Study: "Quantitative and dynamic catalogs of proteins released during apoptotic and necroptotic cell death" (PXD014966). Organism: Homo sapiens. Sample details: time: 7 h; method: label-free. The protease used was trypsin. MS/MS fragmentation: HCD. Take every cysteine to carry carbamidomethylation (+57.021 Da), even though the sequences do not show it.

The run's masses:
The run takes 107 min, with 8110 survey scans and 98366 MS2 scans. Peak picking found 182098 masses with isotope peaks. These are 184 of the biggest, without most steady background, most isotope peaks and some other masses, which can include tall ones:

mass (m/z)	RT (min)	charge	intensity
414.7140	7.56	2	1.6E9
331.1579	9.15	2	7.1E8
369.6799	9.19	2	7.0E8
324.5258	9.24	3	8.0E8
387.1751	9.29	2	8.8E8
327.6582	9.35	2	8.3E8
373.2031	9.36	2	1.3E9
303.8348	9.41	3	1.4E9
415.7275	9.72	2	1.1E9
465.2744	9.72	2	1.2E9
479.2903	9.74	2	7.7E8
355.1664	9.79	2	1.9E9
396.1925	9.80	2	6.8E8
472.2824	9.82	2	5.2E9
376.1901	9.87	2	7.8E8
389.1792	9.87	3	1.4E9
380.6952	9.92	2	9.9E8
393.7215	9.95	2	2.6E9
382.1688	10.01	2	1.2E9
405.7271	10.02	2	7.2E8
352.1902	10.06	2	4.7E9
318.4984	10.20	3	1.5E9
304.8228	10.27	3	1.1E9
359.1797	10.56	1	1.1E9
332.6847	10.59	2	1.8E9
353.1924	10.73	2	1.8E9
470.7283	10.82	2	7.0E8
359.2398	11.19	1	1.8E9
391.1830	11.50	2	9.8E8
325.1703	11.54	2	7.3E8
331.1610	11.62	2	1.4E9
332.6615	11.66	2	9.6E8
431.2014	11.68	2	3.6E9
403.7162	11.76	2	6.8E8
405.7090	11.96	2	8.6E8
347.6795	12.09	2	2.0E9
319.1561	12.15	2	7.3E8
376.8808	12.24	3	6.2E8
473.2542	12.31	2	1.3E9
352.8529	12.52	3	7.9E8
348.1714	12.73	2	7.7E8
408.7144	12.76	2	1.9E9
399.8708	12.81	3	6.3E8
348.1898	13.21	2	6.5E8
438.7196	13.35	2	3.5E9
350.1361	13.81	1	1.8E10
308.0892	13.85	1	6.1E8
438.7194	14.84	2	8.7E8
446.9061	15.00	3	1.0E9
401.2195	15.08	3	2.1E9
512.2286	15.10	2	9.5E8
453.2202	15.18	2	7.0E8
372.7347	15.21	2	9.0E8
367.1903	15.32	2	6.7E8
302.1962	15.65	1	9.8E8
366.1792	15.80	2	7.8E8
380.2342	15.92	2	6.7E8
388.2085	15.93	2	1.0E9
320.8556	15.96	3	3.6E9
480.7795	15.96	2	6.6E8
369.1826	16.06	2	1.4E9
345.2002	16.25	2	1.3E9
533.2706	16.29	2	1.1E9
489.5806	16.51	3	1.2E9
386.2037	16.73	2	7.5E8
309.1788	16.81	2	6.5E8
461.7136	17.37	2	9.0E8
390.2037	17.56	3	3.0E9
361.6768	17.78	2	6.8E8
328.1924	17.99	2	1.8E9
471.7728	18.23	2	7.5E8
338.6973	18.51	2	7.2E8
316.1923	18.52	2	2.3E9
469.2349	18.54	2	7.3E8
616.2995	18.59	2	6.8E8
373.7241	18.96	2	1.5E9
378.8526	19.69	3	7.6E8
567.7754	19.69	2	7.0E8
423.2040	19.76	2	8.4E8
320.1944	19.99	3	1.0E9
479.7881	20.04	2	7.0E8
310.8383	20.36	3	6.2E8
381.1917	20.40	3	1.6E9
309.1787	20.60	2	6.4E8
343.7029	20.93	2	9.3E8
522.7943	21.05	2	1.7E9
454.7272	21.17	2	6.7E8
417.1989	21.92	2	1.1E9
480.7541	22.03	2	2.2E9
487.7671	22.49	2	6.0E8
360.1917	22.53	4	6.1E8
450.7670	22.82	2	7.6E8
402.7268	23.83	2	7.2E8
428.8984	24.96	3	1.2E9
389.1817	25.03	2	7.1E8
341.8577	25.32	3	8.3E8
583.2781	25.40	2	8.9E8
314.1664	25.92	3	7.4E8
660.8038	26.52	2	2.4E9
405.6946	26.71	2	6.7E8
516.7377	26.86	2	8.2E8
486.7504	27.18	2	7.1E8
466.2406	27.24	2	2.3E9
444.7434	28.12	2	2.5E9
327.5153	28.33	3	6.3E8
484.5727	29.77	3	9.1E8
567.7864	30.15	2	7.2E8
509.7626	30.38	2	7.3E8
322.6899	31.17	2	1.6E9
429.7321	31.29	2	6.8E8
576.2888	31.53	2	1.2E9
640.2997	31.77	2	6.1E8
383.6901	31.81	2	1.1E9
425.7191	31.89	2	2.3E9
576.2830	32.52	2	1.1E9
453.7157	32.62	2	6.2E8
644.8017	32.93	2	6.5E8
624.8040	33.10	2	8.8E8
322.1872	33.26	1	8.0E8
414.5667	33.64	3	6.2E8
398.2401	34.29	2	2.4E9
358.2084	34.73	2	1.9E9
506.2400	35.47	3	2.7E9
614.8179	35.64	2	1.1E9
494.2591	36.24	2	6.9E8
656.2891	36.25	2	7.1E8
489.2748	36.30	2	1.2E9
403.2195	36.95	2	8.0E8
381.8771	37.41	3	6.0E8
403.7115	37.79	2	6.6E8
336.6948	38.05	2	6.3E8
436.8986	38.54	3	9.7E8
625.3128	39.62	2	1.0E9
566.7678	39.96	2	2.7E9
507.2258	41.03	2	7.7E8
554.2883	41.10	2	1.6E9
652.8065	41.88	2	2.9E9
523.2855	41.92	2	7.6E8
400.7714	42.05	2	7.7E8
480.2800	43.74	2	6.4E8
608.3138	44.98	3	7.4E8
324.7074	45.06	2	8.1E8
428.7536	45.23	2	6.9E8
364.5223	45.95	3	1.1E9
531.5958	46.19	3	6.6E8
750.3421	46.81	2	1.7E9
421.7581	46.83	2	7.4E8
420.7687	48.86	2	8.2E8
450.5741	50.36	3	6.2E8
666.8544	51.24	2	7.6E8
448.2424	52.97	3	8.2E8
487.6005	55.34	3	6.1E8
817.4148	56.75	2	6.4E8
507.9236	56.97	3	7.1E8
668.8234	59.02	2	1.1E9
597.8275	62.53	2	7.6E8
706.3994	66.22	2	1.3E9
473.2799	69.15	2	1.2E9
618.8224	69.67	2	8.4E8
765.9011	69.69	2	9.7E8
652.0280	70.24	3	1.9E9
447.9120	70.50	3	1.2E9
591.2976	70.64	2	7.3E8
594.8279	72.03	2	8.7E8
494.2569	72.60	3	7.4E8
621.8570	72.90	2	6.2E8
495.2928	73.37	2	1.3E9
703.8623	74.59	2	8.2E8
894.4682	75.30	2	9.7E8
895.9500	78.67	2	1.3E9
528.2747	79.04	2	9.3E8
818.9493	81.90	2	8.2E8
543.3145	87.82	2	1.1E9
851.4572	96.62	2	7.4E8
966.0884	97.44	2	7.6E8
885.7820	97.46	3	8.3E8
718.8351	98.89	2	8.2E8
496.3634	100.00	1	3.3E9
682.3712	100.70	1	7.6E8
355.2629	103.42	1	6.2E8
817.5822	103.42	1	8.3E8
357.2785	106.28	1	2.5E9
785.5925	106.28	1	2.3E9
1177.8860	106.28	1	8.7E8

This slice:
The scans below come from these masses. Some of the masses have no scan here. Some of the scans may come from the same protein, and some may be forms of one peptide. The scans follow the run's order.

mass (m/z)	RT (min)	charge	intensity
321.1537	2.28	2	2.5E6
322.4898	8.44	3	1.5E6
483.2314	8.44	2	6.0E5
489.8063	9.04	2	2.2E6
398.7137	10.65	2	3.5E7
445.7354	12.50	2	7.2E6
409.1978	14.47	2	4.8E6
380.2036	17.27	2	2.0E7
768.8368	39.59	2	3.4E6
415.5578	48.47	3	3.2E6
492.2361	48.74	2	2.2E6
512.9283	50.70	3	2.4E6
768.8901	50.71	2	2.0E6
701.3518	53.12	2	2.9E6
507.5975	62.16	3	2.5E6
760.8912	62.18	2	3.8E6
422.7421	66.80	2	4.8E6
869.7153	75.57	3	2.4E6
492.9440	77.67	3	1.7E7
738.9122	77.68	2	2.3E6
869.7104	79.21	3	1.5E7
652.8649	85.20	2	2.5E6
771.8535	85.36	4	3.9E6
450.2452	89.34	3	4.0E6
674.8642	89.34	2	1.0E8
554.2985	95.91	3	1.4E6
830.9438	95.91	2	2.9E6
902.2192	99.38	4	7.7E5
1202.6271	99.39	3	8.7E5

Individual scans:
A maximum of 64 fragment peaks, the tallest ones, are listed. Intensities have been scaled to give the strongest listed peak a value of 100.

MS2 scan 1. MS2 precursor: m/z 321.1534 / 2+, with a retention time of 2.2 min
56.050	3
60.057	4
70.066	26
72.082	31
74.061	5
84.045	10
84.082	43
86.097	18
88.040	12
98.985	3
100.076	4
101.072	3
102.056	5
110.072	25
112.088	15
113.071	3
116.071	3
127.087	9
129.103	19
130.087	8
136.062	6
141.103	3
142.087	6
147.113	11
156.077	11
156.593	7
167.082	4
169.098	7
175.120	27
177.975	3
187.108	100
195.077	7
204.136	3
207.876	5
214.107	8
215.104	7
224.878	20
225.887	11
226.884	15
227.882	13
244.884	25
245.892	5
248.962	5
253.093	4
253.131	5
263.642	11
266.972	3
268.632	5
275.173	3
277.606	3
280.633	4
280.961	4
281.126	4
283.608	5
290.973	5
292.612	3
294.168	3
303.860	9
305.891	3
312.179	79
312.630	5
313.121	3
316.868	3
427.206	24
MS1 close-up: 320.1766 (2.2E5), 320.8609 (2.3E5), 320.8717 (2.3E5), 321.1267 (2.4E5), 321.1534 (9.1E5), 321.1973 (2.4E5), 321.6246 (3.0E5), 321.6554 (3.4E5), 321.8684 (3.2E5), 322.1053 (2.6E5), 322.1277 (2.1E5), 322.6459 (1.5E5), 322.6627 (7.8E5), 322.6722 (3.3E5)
Possible identities: none found

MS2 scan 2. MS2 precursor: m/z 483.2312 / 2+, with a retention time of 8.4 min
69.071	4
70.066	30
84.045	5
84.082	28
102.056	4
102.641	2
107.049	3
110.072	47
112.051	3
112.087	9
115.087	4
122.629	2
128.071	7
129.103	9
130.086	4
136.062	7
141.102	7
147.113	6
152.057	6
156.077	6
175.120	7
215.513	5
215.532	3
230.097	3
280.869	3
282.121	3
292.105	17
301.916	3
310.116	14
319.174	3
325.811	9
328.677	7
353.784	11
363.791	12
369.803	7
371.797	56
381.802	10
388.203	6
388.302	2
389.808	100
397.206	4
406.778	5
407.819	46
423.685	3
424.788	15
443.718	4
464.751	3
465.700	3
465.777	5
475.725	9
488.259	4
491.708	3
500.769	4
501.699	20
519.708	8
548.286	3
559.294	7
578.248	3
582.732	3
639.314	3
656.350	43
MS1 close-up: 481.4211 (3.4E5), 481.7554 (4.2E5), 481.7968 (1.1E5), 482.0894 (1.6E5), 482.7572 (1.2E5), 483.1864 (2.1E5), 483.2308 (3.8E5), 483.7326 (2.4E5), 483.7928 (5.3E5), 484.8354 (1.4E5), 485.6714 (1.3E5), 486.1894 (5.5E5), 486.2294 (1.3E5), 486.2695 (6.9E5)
Possible identities:
* GDHPAAQNR (high, 98%)
Source protein: Protoporphyrinogen oxidase (PPOX, P50336)
Peak identities: P immonium (70.066), Q-NH3 immonium (84.045), H immonium (110.072), R-NH3 immonium (112.087), y1 (175.120), a3 (282.121), b3-H2O (292.105), b3 (310.116), y6^2 (328.677), y7^2 (397.206), y4 (488.259), y5 (559.294), y6 (656.350)

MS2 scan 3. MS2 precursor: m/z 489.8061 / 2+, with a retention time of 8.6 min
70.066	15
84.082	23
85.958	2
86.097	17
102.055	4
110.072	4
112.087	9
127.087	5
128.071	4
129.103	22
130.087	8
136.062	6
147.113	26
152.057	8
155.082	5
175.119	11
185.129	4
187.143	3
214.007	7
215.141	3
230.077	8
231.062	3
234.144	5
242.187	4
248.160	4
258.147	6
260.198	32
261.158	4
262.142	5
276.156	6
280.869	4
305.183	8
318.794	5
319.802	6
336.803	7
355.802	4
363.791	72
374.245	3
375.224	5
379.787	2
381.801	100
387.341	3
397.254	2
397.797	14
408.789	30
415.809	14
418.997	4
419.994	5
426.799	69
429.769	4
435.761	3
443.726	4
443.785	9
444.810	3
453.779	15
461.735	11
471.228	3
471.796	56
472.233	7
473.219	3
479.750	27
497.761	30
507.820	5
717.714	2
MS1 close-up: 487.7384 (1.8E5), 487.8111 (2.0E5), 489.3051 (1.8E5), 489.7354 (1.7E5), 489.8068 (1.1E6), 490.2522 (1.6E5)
Possible identities: no reliable match

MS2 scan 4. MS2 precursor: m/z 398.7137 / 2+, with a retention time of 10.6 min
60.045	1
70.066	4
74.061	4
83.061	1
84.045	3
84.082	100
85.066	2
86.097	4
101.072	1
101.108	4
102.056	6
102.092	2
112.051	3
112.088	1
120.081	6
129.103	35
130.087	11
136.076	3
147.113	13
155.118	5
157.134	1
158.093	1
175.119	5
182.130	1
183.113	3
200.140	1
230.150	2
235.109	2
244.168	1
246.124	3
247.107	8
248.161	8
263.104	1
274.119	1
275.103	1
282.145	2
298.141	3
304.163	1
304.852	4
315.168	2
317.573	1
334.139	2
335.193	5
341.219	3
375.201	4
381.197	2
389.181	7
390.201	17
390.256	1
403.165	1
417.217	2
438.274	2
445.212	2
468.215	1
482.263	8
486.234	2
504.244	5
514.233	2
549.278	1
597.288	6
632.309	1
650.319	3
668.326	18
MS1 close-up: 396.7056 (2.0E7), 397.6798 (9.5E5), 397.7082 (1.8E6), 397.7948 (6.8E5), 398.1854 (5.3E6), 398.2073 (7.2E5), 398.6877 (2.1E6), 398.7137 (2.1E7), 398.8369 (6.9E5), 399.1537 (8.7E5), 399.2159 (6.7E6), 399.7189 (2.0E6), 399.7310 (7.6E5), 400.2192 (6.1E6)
Possible identities:
* KADFSTK (high, 99%)
Source protein: DNA mismatch repair protein Msh2 (MSH2, P43246)
Peak identities: S immonium (60.045), T immonium (74.061), K-NH3 immonium (84.082), a1 (101.108), F immonium (120.081), y1-H2O (129.103), y1-NH3 (130.087), y1 (147.113), b2-H2O (182.130), b2-NH3 (183.113), b2 (200.140), y2-H2O (230.150), y2 (248.161), b3-NH3 (298.141), b3 (315.168), internal-ADF (334.139), y3 (335.193), prec-NH3^2 (390.201), b4-NH3 (445.212), y4 (482.263), y5 (597.288), b6-H2O (632.309), b6 (650.319), y6 (668.326)

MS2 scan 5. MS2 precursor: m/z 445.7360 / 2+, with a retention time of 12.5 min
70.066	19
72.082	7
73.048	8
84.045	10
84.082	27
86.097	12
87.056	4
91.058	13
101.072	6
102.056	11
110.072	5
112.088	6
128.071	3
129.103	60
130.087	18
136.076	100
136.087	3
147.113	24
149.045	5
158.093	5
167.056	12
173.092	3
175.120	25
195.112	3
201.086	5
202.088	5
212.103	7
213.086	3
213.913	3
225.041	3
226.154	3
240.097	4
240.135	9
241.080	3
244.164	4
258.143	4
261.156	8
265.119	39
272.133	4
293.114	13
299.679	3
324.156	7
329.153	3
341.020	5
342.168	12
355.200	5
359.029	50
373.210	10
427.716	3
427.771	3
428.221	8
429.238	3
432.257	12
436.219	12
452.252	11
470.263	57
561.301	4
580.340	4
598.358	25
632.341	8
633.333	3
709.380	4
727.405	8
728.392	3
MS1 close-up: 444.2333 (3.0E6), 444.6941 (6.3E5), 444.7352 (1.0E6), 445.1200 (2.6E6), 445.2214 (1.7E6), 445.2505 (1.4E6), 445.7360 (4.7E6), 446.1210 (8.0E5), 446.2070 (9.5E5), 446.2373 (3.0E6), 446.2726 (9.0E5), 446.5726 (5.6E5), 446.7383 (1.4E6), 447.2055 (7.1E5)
Possible identities:
* KEPEIM[Oxidation]K (low, 45%)
* YEEKPPK (very low, 10%)
The fragments do not clearly separate these candidates.
Source protein: Intraflagellar transport protein 140 homolog (IFT140, Q96RY7), if the peptide is right
Peak identities for the first candidate: P immonium (70.066), E-H2O immonium (84.045), K-NH3 immonium (84.082), L/I immonium (86.097), E immonium (102.056), y1-H2O (129.103), y1-NH3 (130.087), y1 (147.113), b2-H2O (240.135), b2 (258.143), b3 (355.200), y5 (633.333)

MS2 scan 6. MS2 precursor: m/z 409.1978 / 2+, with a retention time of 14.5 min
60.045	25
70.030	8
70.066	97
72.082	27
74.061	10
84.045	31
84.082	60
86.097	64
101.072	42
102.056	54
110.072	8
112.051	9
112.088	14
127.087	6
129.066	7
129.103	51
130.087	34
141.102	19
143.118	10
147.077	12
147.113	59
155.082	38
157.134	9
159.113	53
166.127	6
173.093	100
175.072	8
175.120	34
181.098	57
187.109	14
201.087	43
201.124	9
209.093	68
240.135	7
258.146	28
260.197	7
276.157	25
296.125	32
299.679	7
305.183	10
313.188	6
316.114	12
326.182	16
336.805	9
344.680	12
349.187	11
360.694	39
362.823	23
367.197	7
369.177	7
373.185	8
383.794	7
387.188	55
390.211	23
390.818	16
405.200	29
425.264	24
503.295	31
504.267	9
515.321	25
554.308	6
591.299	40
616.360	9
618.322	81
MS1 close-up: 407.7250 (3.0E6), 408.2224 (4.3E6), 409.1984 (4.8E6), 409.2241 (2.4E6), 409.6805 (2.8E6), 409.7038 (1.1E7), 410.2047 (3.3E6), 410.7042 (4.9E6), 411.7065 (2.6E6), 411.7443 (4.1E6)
Possible identities:
* EPSVEEK (fairly high, 90%)
Source protein: Hepatoma-derived growth factor-related protein 2 (HDGFL2, Q7Z4V5)
Peak identities: S immonium (60.045), P immonium (70.066), V immonium (72.082), E-H2O immonium (84.045), K-NH3 immonium (84.082), a1 (102.056), y1-H2O (129.103), y1-NH3 (130.087), y1 (147.113), b2-H2O (209.093), y2-H2O (258.146), y2 (276.157), b3-H2O (296.125), y6^2 (344.680), y3-H2O (387.188), y3 (405.200), y4 (504.267), y5 (591.299)

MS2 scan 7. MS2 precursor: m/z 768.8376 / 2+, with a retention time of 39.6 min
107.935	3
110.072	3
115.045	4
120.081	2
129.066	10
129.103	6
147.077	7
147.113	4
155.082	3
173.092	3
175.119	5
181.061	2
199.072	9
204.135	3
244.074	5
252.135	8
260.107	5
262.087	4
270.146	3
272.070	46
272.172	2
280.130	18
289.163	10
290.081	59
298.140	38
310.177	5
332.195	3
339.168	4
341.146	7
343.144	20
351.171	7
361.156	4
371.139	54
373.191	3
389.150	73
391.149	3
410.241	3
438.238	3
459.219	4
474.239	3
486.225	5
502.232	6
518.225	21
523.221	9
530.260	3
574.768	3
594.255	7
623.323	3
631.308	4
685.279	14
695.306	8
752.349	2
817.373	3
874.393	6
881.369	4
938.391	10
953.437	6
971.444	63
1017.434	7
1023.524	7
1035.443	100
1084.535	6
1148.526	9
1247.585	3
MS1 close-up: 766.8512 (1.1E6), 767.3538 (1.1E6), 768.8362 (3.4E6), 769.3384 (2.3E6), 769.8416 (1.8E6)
Possible identities:
* ECVLPGGETAGDM[Oxidation]GK (high, 99%)
Source protein: DNA mismatch repair protein Msh2 (MSH2, P43246)
Peak identities: internal-AG (129.066), y1-H2O (129.103), y1 (147.113), internal-PG (155.082), internal-TA (173.092), y2 (204.135), internal-CV (260.107), a2 (262.087), b2-H2O (272.070), b2 (290.081), internal-PGGE (341.146), y3 (351.171), a3 (361.156), b3-H2O (371.139), internal-CVL (373.191), b3 (389.150), y5-CH4SO (459.219), a4 (474.239), y11-CH4SO^2 (486.225), b4 (502.232), y11^2 (518.225), y5 (523.221), y6-CH4SO (530.260), y12^2 (574.768), y6 (594.255), y7-CH4SO (631.308), y7 (695.306), y9-CH4SO (817.373), y10-CH4SO (874.393), y9 (881.369), y10 (938.391), y11-CH4SO (971.444), y11-H2O (1017.434), y11 (1035.443), y12-CH4SO (1084.535), y12 (1148.526)

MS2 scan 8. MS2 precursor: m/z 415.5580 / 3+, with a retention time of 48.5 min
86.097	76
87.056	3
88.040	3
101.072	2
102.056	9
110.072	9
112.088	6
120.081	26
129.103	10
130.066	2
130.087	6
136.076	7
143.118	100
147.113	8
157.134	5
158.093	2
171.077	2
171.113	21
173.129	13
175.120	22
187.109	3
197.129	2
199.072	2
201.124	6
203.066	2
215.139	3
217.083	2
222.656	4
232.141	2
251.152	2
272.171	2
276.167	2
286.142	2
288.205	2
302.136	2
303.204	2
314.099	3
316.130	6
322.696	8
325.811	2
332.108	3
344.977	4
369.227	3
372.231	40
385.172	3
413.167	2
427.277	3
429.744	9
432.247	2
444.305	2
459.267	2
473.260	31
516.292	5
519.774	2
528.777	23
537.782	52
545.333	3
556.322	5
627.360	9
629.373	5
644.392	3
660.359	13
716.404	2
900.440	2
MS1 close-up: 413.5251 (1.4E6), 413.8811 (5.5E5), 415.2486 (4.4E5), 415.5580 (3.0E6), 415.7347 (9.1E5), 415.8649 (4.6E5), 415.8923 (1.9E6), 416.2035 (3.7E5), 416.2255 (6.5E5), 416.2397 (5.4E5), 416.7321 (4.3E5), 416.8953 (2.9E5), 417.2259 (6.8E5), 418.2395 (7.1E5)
Possible identities: unidentified

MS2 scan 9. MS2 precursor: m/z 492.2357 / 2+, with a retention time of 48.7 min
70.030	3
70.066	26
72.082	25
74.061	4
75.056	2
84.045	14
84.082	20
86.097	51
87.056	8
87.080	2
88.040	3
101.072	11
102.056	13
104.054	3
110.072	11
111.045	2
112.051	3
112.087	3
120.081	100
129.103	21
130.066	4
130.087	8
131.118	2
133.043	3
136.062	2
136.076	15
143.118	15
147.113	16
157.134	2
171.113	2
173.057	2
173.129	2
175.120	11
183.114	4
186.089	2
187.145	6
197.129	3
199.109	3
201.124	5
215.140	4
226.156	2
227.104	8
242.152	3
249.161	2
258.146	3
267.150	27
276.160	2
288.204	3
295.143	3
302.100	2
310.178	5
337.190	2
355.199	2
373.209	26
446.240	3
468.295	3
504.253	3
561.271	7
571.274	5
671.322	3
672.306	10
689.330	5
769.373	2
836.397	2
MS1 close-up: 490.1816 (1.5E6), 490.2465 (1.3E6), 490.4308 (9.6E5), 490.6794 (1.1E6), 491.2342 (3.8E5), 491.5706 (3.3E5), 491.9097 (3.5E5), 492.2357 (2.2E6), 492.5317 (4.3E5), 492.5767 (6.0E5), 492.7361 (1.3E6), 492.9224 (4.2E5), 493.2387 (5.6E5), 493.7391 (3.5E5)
Possible identities:
* FFQGMPEK (high, 99%)
Source protein: DNA mismatch repair protein Msh2 (MSH2, P43246)
Peak identities: P immonium (70.066), E-H2O immonium (84.045), K-NH3 immonium (84.082), Q immonium (101.072), E immonium (102.056), M immonium (104.054), F immonium (120.081), y1-H2O (129.103), y1-NH3 (130.087), y1 (147.113), internal-QG (186.089), internal-PE-CO (199.109), internal-PE (227.104), y2-H2O (258.146), a2 (267.150), y2 (276.160), b2 (295.143), y3-H2O (355.199), y3 (373.209), y4 (504.253), y5 (561.271), y6-H2O (671.322), y6-NH3 (672.306), y6 (689.330), y7 (836.397)

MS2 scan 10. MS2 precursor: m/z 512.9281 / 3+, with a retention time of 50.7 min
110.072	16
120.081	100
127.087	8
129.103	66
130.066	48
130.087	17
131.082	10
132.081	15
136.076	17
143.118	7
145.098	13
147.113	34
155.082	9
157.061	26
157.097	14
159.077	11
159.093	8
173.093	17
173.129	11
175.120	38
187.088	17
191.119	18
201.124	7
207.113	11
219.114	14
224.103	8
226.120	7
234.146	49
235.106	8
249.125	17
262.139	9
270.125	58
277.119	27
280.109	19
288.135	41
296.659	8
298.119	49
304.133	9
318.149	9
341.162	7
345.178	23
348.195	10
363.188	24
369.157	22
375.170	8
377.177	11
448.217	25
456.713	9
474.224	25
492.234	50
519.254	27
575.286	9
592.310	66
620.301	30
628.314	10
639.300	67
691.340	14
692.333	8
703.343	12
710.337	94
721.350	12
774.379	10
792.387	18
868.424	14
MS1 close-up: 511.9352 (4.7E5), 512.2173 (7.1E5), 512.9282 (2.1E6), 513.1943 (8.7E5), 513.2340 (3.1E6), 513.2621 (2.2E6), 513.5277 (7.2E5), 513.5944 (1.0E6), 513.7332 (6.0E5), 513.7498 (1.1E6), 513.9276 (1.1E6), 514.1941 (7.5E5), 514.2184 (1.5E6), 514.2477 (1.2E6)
Possible identities:
* GVM[Oxidation]AVTAVTATAASDR (high, 99%)
Source protein: Hepatoma-derived growth factor-related protein 2 (HDGFL2, Q7Z4V5)
Peak identities: a2 (129.103), b2 (157.097), y1 (175.120), b3 (304.133), b4 (375.170), y3 (377.177), y4 (448.217), y5 (519.254), b6 (575.286), y6 (620.301), b7-H2O (628.314), y7 (691.340), y8-H2O (774.379), y8 (792.387)

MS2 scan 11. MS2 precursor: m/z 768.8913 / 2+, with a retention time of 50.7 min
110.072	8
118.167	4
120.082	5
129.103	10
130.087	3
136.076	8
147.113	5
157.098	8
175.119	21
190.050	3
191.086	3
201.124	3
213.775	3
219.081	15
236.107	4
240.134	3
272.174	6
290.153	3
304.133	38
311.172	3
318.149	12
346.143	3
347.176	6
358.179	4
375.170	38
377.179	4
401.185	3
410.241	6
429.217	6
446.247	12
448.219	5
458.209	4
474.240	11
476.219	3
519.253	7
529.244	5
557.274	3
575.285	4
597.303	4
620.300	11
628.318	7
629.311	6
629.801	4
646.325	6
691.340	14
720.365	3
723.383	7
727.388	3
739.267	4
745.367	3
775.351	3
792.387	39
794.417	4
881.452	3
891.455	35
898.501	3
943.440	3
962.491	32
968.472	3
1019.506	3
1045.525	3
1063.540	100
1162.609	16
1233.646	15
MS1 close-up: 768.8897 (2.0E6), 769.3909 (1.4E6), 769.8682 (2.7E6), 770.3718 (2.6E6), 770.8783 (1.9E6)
Same neutral mass as scan 10, in a different charge state and at about the same time. Recurring here: that scan's b6, y1, y3, y4, y5, y6, y7 and y8.
Possible identities:
* GVM[Oxidation]AVTAVTATAASDR (high, 99%)
Source protein: Hepatoma-derived growth factor-related protein 2 (HDGFL2, Q7Z4V5)
Peak identities: a2 (129.103), b2 (157.098), y1 (175.119), internal-M[Oxidation]A-CO (191.086), internal-VT (201.124), internal-M[Oxidation]A (219.081), b3-CH4SO (240.134), b3 (304.133), b4-CH4SO (311.172), internal-VM[Oxidation]A (318.149), a4 (347.176), b4 (375.170), y3 (377.179), b5-CH4SO (410.241), a5 (446.247), y4 (448.219), b5 (474.240), y5 (519.253), b6-H2O (557.274), b6 (575.285), y6 (620.300), b7-H2O (628.318), b7 (646.325), y7 (691.340), b8-H2O (727.388), y8 (792.387), y9 (891.455), y10 (962.491), y11-H2O (1045.525), y11 (1063.540), y12 (1162.609), y13 (1233.646)

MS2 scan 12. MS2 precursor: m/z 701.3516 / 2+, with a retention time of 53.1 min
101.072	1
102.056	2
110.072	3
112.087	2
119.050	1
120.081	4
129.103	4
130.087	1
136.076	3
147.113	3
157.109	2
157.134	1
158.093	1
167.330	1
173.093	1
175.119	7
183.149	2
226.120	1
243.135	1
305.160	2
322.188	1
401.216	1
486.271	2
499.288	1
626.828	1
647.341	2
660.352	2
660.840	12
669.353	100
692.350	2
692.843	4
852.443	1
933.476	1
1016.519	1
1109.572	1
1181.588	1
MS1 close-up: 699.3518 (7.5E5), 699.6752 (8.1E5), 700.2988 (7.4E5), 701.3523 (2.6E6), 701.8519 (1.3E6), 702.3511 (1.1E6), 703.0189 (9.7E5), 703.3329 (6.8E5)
Possible identities:
* RISEQFTAM[Oxidation]FR (fairly high, 90%)
Source protein: Tubulin beta chain (TUBB, P07437) (or a close relative)
Peak identities: Q immonium (101.072), E immonium (102.056), R-NH3 immonium (112.087), F immonium (120.081), y1-H2O (157.109), y1-NH3 (158.093), y1 (175.119), y2-NH3 (305.160), y2 (322.188), b4 (486.271), prec-CH4SO^2 (669.353), prec-H2O^2 (692.350), prec-NH3^2 (692.843), b8 (933.476), b9-CH4SO (1016.519), y10-CH4SO (1181.588)

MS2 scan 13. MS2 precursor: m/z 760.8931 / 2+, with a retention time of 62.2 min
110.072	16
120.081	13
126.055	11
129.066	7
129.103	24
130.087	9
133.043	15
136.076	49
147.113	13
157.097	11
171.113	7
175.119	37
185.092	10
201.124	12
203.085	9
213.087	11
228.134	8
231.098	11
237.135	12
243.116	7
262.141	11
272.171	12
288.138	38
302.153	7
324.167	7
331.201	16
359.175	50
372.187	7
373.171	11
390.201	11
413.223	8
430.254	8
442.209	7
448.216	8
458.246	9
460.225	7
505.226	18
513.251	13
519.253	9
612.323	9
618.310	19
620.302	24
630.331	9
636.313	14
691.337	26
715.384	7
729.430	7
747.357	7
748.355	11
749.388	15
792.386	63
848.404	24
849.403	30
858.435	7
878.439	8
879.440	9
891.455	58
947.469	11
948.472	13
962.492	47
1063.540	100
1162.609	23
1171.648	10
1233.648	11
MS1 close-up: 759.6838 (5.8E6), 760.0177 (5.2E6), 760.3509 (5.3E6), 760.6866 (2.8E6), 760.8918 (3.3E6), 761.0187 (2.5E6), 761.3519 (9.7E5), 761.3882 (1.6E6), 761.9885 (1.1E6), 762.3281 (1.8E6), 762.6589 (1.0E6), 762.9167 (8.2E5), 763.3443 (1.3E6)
Compared with scan 10, the neutral mass is about 15.99 Da lighter. The peaks in common include scan 10's b2, y1, y4, y5, y6, y7 and y8. Shifted by that mass: scan 10's b3 to 288.138, b4 to 359.175.
Possible identities:
* GVMAVTAVTATAASDR (high, 99%)
Source protein: Hepatoma-derived growth factor-related protein 2 (HDGFL2, Q7Z4V5)
Peak identities: a2 (129.103), b2 (157.097), internal-AV (171.113), y1 (175.119), internal-VT (201.124), internal-MA (203.085), b3 (288.138), internal-VMA (302.153), b4 (359.175), y4 (448.216), b5 (458.246), y5 (519.253), b7-H2O (612.323), y6 (620.302), b7 (630.331), y7 (691.337), y8 (792.386), y9 (891.455), y10 (962.492), y11 (1063.540), y12 (1162.609), y13 (1233.648)
Looks chimeric with: VHSPSGALEECYVTEIDQDK [z=3] - y1 (147.113), b2 (237.135), y2 (262.141), b3 (324.167), y3 (390.201), y4 (505.226), y5 (618.310), b7 (636.313), y6 (747.357), y7 (848.404), b9 (878.439), y8 (947.469)

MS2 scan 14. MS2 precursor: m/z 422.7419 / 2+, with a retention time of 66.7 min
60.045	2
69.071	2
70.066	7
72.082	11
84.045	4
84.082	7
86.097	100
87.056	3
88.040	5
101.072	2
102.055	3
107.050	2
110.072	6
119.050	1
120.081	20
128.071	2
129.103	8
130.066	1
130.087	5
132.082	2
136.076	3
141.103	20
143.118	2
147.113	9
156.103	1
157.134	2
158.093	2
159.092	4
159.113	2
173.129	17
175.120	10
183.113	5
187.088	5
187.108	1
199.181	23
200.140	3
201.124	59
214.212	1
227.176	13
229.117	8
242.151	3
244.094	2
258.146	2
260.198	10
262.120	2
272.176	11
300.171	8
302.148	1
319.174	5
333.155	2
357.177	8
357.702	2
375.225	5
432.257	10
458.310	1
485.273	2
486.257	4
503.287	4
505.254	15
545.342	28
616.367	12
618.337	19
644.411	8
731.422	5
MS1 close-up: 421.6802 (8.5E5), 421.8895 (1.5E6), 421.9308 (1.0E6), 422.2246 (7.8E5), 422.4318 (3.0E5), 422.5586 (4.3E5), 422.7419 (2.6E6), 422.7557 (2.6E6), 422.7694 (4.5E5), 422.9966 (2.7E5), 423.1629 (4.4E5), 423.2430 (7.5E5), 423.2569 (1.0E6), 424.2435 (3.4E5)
Possible identities:
* DLLQDLK (fairly high, 85%)
Source protein: Parafibromin (CDC73, Q6P1J9) (or a close relative)
Peak identities: Q-NH3 immonium (84.045), K-NH3 immonium (84.082), L/I immonium (86.097), a1 (88.040), Q immonium (101.072), y1-H2O (129.103), y1-NH3 (130.087), y1 (147.113), internal-LL-CO (199.181), a2 (201.124), internal-LL (227.176), b2 (229.117), internal-LQ (242.151), internal-QD (244.094), y2 (260.198), y5-NH3^2 (300.171), internal-LQD (357.177), y3 (375.225), y4-H2O (485.273), y4-NH3 (486.257), y4 (503.287), y5 (616.367)

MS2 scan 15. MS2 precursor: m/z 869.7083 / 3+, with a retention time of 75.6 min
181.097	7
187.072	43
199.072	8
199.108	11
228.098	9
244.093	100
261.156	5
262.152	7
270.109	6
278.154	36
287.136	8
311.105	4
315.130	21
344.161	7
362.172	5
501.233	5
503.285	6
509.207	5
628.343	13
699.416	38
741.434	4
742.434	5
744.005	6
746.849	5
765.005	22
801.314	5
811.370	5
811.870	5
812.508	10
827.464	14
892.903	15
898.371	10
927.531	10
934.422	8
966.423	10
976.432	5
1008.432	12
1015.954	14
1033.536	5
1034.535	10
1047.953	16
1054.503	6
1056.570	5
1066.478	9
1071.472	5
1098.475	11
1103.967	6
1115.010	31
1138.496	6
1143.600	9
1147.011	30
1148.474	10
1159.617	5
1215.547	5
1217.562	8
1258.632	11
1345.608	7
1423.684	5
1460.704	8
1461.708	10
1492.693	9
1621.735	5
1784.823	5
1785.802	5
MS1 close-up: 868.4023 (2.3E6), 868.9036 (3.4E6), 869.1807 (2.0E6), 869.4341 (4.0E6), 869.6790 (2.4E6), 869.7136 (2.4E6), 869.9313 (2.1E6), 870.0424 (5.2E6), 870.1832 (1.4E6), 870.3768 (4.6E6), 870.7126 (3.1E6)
Possible identities:
* DAGAPTYM[Oxidation]YEFQYRPSFSSDMK (high, 99%)
Source protein: Liver carboxylesterase 1 (CES1, P23141)
Peak identities: internal-PT-H2O (181.097), b2 (187.072), internal-PT (199.108), b3 (244.093), y2 (278.154), a4 (287.136), internal-YM[Oxidation] (311.105), b4 (315.130), internal-PTY-H2O (344.161), internal-PTY (362.172), internal-PTYM[Oxidation] (509.207), y12^2 (746.849), internal-PTYM[Oxidation]YE (801.314), y13^2 (811.370), y13^2+i (811.870), y14^2 (892.903), y15-CH4SO^2 (934.422), y15^2 (966.423), y16-CH4SO^2 (1015.954), y16^2 (1047.953), y9 (1054.503), y17-CH4SO^2 (1066.478), y17^2 (1098.475), y18-CH4SO^2 (1115.010), y18-NH3^2 (1138.496), y18^2 (1147.011), y10 (1217.562), y12 (1492.693), y13 (1621.735)

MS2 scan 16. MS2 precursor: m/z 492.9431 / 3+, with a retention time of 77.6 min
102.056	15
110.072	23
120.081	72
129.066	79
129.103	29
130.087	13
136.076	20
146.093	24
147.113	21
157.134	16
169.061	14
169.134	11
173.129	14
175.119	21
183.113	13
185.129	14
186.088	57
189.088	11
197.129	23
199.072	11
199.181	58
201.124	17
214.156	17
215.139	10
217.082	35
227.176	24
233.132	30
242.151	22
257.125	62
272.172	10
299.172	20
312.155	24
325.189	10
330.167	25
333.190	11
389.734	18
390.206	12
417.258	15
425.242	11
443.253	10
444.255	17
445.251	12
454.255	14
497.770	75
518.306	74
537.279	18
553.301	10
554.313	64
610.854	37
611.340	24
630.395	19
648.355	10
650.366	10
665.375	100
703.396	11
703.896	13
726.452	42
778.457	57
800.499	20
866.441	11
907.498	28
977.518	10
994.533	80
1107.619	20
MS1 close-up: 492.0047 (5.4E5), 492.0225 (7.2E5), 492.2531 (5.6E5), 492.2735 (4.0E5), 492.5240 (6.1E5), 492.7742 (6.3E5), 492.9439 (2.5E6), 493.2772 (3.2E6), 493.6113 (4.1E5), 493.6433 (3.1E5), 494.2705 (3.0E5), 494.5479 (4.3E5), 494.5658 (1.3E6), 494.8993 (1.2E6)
Possible identities:
* AGQLLSELFTNRK (fairly high, 85%)
* AGQLISELFTNRK (very low, 15%)
Mass alone cannot separate the I and L versions.
Source protein: Liver carboxylesterase 1 (CES1, P23141) (or a close relative)
Peak identities for the first candidate: E immonium (102.056), F immonium (120.081), b2 (129.066), y1-H2O (129.103), y1-NH3 (130.087), y1 (147.113), internal-LS-CO (173.129), internal-LS-H2O (183.113), internal-GQ (186.088), internal-SE-CO (189.088), internal-SE-H2O (199.072), internal-LL-CO (199.181), internal-LS (201.124), internal-QL-CO (214.156), internal-SE (217.082), internal-LL (227.176), internal-QL (242.151), b3 (257.125), internal-GQL (299.172), internal-LSE-H2O (312.155), internal-LSE (330.167), y5^2 (333.190), y6^2 (389.734), internal-ELF (390.206), y3 (417.258), internal-LLSE (443.253), y7-H2O^2 (445.251), y7^2 (454.255), y8^2 (497.770), y4 (518.306), b6-NH3 (553.301), y9^2 (554.313), y10^2 (610.854), y5 (665.375), y12^2 (703.396), y12^2+i (703.896), y6 (778.457), y7 (907.498), y8 (994.533), y9 (1107.619)

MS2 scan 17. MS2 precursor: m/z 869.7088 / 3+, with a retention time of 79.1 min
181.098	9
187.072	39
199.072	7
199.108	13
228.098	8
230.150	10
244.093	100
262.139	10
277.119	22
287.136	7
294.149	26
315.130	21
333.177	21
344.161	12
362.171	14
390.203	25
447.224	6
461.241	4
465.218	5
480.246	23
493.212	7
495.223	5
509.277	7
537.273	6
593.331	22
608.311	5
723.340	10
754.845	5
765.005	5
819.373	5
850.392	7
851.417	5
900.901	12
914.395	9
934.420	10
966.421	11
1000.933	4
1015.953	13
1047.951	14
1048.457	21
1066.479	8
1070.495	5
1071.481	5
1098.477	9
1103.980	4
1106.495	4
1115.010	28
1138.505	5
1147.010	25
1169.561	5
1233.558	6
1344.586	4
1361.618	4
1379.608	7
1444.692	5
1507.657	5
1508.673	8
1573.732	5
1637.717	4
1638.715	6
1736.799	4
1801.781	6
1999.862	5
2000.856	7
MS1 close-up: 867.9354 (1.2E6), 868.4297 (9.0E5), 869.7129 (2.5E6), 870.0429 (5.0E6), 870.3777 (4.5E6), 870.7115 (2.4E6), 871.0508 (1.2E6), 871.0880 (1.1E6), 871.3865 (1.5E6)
The same precursor as scan 15, but 4 min later. A modification may sit on another residue here, which would move the fragments between the two sites. Shared peaks include that scan's b2, b3, b4, y15^2, y16^2, y17^2 and y18^2.
Possible identities:
* DAGAPTYMYEFQYRPSFSSDM[Oxidation]K (high, 99%)
Source protein: Liver carboxylesterase 1 (CES1, P23141)
Peak identities: internal-PT-H2O (181.098), b2 (187.072), internal-PT (199.108), y2-CH4SO (230.150), b3 (244.093), y2-NH3 (277.119), a4 (287.136), y2 (294.149), b4 (315.130), internal-PTY-H2O (344.161), internal-PTY (362.171), internal-PTYM (493.212), b6-H2O (495.223), y12^2 (754.845), y13^2 (819.373), y8-CH4SO (850.392), y14^2 (900.901), y8 (914.395), y15-CH4SO^2 (934.420), y15^2 (966.421), y16-CH4SO^2 (1015.953), y16^2 (1047.951), y16^2+i (1048.457), y17-CH4SO^2 (1066.479), y9 (1070.495), y17^2 (1098.477), y18-CH4SO^2 (1115.010), y18^2 (1147.010), y10-CH4SO (1169.561), y10 (1233.558), y11-NH3 (1344.586), y11 (1361.618), y12-CH4SO (1444.692), y12 (1508.673), y13-CH4SO (1573.732), y13 (1637.717), y13+i (1638.715), y14-CH4SO (1736.799)

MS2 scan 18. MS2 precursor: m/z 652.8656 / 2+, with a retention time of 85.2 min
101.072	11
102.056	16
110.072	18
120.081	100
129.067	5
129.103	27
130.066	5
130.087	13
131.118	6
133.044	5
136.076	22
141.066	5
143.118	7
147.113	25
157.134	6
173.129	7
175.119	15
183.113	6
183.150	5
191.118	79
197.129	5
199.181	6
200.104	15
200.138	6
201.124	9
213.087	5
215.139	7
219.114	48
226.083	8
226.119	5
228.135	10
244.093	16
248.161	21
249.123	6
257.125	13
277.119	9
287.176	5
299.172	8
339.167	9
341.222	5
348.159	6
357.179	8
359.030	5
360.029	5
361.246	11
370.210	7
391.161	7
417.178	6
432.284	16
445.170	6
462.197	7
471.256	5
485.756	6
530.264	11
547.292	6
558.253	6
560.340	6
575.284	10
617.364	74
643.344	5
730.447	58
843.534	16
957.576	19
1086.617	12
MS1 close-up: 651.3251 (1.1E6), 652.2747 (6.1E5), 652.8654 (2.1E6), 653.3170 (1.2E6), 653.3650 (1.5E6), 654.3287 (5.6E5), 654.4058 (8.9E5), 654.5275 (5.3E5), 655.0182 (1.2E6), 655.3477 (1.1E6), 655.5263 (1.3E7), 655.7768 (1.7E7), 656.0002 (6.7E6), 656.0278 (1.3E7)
Possible identities:
* AFENLLGQALTK (high, 99%)
Source protein: LIM domain only protein 7 (LMO7, Q8WWI1)
Peak identities: Q immonium (101.072), E immonium (102.056), F immonium (120.081), y1-H2O (129.103), y1-NH3 (130.087), y1 (147.113), a2 (191.118), internal-LT-H2O (197.129), internal-QA (200.104), internal-NL-CO (200.138), internal-LT (215.139), b2 (219.114), internal-EN-H2O (226.083), internal-NL (228.135), internal-EN (244.093), y2 (248.161), internal-FE-CO (249.123), internal-GQA (257.125), internal-FE (277.119), internal-LGQ (299.172), internal-ENL-H2O (339.167), internal-NLL (341.222), b3 (348.159), internal-ENL (357.179), y3 (361.246), internal-LGQA (370.210), internal-FEN (391.161), y4 (432.284), b4-NH3 (445.170), b4 (462.197), a5 (547.292), b5-NH3 (558.253), y5 (560.340), b5 (575.284), y6 (617.364), y7 (730.447), y8 (843.534), y9 (957.576), y10 (1086.617)

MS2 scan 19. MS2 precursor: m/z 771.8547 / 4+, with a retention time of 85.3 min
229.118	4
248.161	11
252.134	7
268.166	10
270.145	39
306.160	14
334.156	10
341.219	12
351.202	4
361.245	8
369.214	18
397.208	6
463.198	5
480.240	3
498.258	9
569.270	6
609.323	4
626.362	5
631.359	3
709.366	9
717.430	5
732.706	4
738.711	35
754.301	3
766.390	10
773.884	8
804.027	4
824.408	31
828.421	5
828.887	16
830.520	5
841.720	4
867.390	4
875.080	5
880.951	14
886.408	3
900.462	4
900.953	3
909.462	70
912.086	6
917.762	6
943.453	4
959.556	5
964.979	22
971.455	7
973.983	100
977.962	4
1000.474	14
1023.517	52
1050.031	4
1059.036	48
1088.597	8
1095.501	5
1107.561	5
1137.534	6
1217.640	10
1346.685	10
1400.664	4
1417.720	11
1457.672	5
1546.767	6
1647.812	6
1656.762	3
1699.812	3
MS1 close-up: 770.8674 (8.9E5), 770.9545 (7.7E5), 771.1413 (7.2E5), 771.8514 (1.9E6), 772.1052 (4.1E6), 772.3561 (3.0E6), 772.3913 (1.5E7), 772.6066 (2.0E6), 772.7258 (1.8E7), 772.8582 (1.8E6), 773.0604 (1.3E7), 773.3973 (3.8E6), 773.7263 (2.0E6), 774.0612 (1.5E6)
Possible identities:
* FWEVISDEHGIDPTGTYHGDSDLQLD[Dehydrated]R (very low, 35%)
Source protein: Tubulin beta chain (TUBB, P07437), if the peptide is right
Peak identities: a2 (306.160), b2 (334.156), b3 (463.198), y10^2 (569.270), y5 (626.362), y22^3 (804.027), y7 (828.421), y15^2 (828.887), y23^3 (841.720), y16^2 (886.408), y25^3 (917.762), y8 (943.453), y18^2 (971.455), y9 (1000.474), y20-H2O^2 (1095.501), y10 (1137.534), y15 (1656.762)

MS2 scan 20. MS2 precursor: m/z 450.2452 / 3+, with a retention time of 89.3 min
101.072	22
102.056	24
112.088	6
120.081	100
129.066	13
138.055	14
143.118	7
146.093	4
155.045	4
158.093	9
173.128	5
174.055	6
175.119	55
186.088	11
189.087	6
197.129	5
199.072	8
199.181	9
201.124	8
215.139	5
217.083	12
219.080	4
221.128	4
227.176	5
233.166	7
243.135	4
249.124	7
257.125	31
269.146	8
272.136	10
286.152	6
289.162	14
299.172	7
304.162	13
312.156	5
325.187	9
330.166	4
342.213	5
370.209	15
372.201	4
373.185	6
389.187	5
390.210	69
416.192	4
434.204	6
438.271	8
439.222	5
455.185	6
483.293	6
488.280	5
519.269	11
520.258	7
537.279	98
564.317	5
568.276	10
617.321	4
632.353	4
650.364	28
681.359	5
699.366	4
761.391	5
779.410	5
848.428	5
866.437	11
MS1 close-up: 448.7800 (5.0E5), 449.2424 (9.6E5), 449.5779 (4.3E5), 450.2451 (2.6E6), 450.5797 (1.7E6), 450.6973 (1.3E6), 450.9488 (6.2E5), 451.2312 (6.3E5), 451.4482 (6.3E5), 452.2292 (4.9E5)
Relative to scan 16, the neutral mass is about 128.09 Da lighter. Recurring here: that scan's b2 and b3. Shifted by that mass, divided by the ion's charge: that scan's y3 to 289.162 (y2 here), y4 to 390.210 (y3 here), y5 to 537.279 (y4 here), y5^2 to 269.146 (y4^2 here), y6 to 650.364 (y5 here).
Possible identities:
* AGQLLSELFTNR (fairly high, 85%)
* AGQLISELFTNR (very low, 15%)
Mass alone cannot separate the I and L versions.
Source protein: Liver carboxylesterase 1 (CES1, P23141) (or a close relative)
Peak identities for the first candidate: a2 (101.072), E immonium (102.056), R-NH3 immonium (112.088), F immonium (120.081), b2 (129.066), y1-NH3 (158.093), internal-LS-CO (173.128), y1 (175.119), internal-GQ (186.088), internal-SE-CO (189.087), internal-SE-H2O (199.072), internal-LL-CO (199.181), internal-LS (201.124), internal-EL-CO (215.139), internal-SE (217.083), internal-FT-CO (221.128), internal-LL (227.176), internal-EL (243.135), internal-FT (249.124), b3 (257.125), y4^2 (269.146), y2-NH3 (272.136), y2 (289.162), internal-GQL (299.172), internal-LSE-H2O (312.156), internal-LSE (330.166), a4 (342.213), b4 (370.209), y3-H2O (372.201), y3-NH3 (373.185), y3 (390.210), b5 (483.293), y4-H2O (519.269), y4-NH3 (520.258), y4 (537.279), y5-H2O (632.353), y5 (650.364), b7-H2O (681.359), b7 (699.366), y6-H2O (761.391), y6 (779.410), y7-H2O (848.428), y7 (866.437)

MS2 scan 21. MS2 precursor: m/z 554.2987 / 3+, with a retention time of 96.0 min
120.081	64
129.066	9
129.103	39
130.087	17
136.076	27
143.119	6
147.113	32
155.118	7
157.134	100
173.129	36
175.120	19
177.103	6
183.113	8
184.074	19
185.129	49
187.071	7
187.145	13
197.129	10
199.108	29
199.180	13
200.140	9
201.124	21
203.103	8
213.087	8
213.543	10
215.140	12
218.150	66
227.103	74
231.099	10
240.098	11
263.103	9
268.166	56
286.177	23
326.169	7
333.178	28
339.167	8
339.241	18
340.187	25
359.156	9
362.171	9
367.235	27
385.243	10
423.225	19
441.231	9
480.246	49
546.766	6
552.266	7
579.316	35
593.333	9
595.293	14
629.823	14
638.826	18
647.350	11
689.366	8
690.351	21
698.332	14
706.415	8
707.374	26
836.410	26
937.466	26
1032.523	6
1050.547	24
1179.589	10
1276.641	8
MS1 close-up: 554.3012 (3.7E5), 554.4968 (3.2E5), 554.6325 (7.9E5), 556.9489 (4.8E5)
Possible identities:
* ALTVPELTQ[Deamidated]QVFDAK (high, 99%)
Source protein: Tubulin beta chain (TUBB, P07437)
Peak identities: F immonium (120.081), y1-H2O (129.103), y1-NH3 (130.087), y1 (147.113), a2 (157.134), b2 (185.129), internal-DA (187.071), internal-LT-CO (187.145), internal-VP (197.129), internal-PE-CO (199.108), y2-H2O (200.140), y2-NH3 (201.124), internal-TQ[Deamidated]-CO (203.103), internal-TQ[Deamidated]-H2O (213.087), internal-LT (215.140), y2 (218.150), internal-PE (227.103), internal-TQ[Deamidated] (231.099), internal-FD (263.103), b3-H2O (268.166), b3 (286.177), internal-VPE (326.169), y3 (333.178), internal-PEL (340.187), internal-TQ[Deamidated]Q (359.156), internal-VFD (362.171), b4-H2O (367.235), b4 (385.243), y4 (480.246), y5 (579.316), b6-H2O (593.333), y11-H2O^2 (629.823), y11^2 (638.826), y6-H2O (689.366), y6-NH3 (690.351), b7-H2O (706.415), y6 (707.374), y7 (836.410), y8 (937.466), y9 (1050.547), y10 (1179.589), y11 (1276.641)

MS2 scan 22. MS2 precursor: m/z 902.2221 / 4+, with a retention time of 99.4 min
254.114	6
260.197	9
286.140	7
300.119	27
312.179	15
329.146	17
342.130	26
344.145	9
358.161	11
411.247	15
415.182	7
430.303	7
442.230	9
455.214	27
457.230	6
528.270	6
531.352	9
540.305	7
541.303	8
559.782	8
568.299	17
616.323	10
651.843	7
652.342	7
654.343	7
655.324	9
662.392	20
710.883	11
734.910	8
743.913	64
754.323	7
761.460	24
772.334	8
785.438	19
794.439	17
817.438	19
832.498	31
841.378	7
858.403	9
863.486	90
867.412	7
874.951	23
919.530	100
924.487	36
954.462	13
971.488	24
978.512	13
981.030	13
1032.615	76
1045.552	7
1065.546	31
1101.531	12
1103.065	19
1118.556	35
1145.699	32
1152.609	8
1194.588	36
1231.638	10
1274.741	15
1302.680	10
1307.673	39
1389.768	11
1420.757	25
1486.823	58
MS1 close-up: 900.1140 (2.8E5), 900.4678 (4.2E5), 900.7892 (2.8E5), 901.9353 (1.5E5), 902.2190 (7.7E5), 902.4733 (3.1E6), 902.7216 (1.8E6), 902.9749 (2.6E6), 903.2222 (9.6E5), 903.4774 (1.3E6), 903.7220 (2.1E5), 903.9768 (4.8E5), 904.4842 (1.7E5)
Possible identities:
* ALLENMEGLFLAVDEIVDGGVILESDPQQVVHR (high, 99%)
Source protein: Coatomer subunit zeta-1 (COPZ1, P61923)
Peak identities: internal-AVD (286.140), internal-SDP (300.119), y2 (312.179), internal-VDGG (329.146), internal-VDE (344.145), internal-DEI (358.161), y3 (411.247), internal-AVDE (415.182), internal-VDEI (457.230), b5 (541.303), y11^2 (654.343), y12^2 (710.883), y15^2 (817.438), b8-NH3 (841.378), b8 (858.403), y7 (863.486), y16^2 (874.951), y17^2 (924.487), b9-NH3 (954.462), b9 (971.488), y8 (978.512), y18^2 (981.030), y19^2 (1045.552), y9 (1065.546), b10-NH3 (1101.531), y20^2 (1103.065), b10 (1118.556), y10 (1194.588), b11 (1231.638), b12 (1302.680), y11 (1307.673), y12 (1420.757)

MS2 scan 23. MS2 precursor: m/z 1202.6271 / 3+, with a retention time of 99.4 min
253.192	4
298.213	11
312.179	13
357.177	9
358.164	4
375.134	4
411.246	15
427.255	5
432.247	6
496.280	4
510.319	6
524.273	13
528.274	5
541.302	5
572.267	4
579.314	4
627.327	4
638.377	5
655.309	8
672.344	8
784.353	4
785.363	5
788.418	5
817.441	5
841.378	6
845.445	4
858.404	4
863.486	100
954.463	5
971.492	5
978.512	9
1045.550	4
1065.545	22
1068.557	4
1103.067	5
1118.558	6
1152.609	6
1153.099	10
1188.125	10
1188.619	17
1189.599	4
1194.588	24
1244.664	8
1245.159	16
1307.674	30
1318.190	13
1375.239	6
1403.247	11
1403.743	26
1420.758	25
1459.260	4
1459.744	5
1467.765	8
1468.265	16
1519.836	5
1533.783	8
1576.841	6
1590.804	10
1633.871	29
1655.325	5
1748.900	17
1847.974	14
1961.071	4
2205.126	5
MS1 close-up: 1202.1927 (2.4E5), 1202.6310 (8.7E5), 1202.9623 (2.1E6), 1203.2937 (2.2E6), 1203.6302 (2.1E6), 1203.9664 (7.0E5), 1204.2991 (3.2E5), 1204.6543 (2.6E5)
The same neutral mass as scan 22, at another charge and at about the same time. Shared peaks include scan 22's y8, y9, y10, y11, y12, y15^2, y19^2 and y20^2.
Possible identities:
* ALLENMEGLFLAVDEIVDGGVILESDPQQVVHR (high, 99%)
Source protein: Coatomer subunit zeta-1 (COPZ1, P61923)
Peak identities: b3 (298.213), y2 (312.179), internal-LEN (357.177), internal-DEI (358.164), internal-ENM (375.134), y3 (411.246), b4 (427.255), y7^2 (432.247), y4 (510.319), b5-NH3 (524.273), b5 (541.302), y5 (638.377), b6-NH3 (655.309), b6 (672.344), b7-NH3 (784.353), y15^2 (817.441), b8-NH3 (841.378), b8 (858.404), y7 (863.486), b9-NH3 (954.463), b9 (971.492), y8 (978.512), y19^2 (1045.550), y9 (1065.545), y20^2 (1103.067), b10 (1118.558), y21^2 (1152.609), y22^2 (1188.125), y22^2+i (1188.619), y10 (1194.588), y23^2 (1244.664), y23^2+i (1245.159), y11 (1307.674), y24^2 (1318.190), y26^2 (1403.247), y12-NH3 (1403.743), y12 (1420.758), y27-NH3^2 (1459.260), y27^2 (1467.765), y27^2+i (1468.265), y13 (1519.836), y14 (1576.841), y15 (1633.871), y16 (1748.900), y17 (1847.974), y18 (1961.071), y20 (2205.126)

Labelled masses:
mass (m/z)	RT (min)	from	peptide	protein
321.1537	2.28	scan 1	no label	-
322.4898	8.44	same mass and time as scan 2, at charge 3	GDHPAAQNR	PPOX
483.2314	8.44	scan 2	GDHPAAQNR	PPOX
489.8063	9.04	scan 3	no label	-
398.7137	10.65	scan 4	KADFSTK	MSH2
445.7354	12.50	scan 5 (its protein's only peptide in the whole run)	KEPEIM[Oxidation]K (only a guess)	IFT140, if the peptide is right (rests on one peptide)
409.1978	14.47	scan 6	EPSVEEK	HDGFL2
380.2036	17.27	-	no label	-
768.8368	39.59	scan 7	ECVLPGGETAGDM[Oxidation]GK	MSH2
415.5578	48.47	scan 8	no label	-
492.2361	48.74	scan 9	FFQGMPEK	MSH2
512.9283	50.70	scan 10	GVM[Oxidation]AVTAVTATAASDR	HDGFL2
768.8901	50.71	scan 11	GVM[Oxidation]AVTAVTATAASDR	HDGFL2
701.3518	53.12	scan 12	RISEQFTAM[Oxidation]FR	TUBB (or a close relative)
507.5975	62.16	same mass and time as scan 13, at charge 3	GVMAVTAVTATAASDR	HDGFL2
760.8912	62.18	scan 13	GVMAVTAVTATAASDR	HDGFL2
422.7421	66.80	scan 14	DLLQDLK	CDC73 (or a close relative)
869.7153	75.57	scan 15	DAGAPTYM[Oxidation]YEFQYRPSFSSDMK	CES1
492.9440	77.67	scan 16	AGQLLSELFTNRK	CES1 (or a close relative)
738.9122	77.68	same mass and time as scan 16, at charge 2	AGQLLSELFTNRK	CES1 (or a close relative)
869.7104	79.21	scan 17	DAGAPTYMYEFQYRPSFSSDM[Oxidation]K	CES1
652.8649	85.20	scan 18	AFENLLGQALTK	LMO7
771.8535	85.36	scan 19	FWEVISDEHGIDPTGTYHGDSDLQLD[Dehydrated]R (only a guess)	TUBB, if the peptide is right
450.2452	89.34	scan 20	AGQLLSELFTNR	CES1 (or a close relative)
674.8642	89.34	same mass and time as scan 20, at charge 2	AGQLLSELFTNR	CES1 (or a close relative)
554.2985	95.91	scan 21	ALTVPELTQ[Deamidated]QVFDAK	TUBB
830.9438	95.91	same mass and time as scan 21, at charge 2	ALTVPELTQ[Deamidated]QVFDAK	TUBB
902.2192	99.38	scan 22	ALLENMEGLFLAVDEIVDGGVILESDPQQVVHR	COPZ1
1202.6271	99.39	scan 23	ALLENMEGLFLAVDEIVDGGVILESDPQQVVHR	COPZ1

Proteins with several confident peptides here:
- Scans 4, 7 and 9: 3 peptides of DNA mismatch repair protein Msh2 (MSH2, P43246). These scans cover residues 22-29, 198-212 and 229-235 of its 934 residues.
- Scans 6, 10, 11 and 13: 2 peptides of Hepatoma-derived growth factor-related protein 2 (HDGFL2, Q7Z4V5). These scans cover residues 124-139 and 468-474 of its 671 residues.
- Scans 12 and 21: 2 peptides of Tubulin beta chain (TUBB, P07437). These scans cover residues 283-297 and 380-390 of its 444 residues. 1 of the peptides could also come from a close relative. Scan 19 may belong here too.
- Scans 15, 16, 17 and 20: 3 peptides of Liver carboxylesterase 1 (CES1, P23141). These scans cover residues 93-105 and 439-460 of its 567 residues. 2 of the peptides could also come from a close relative.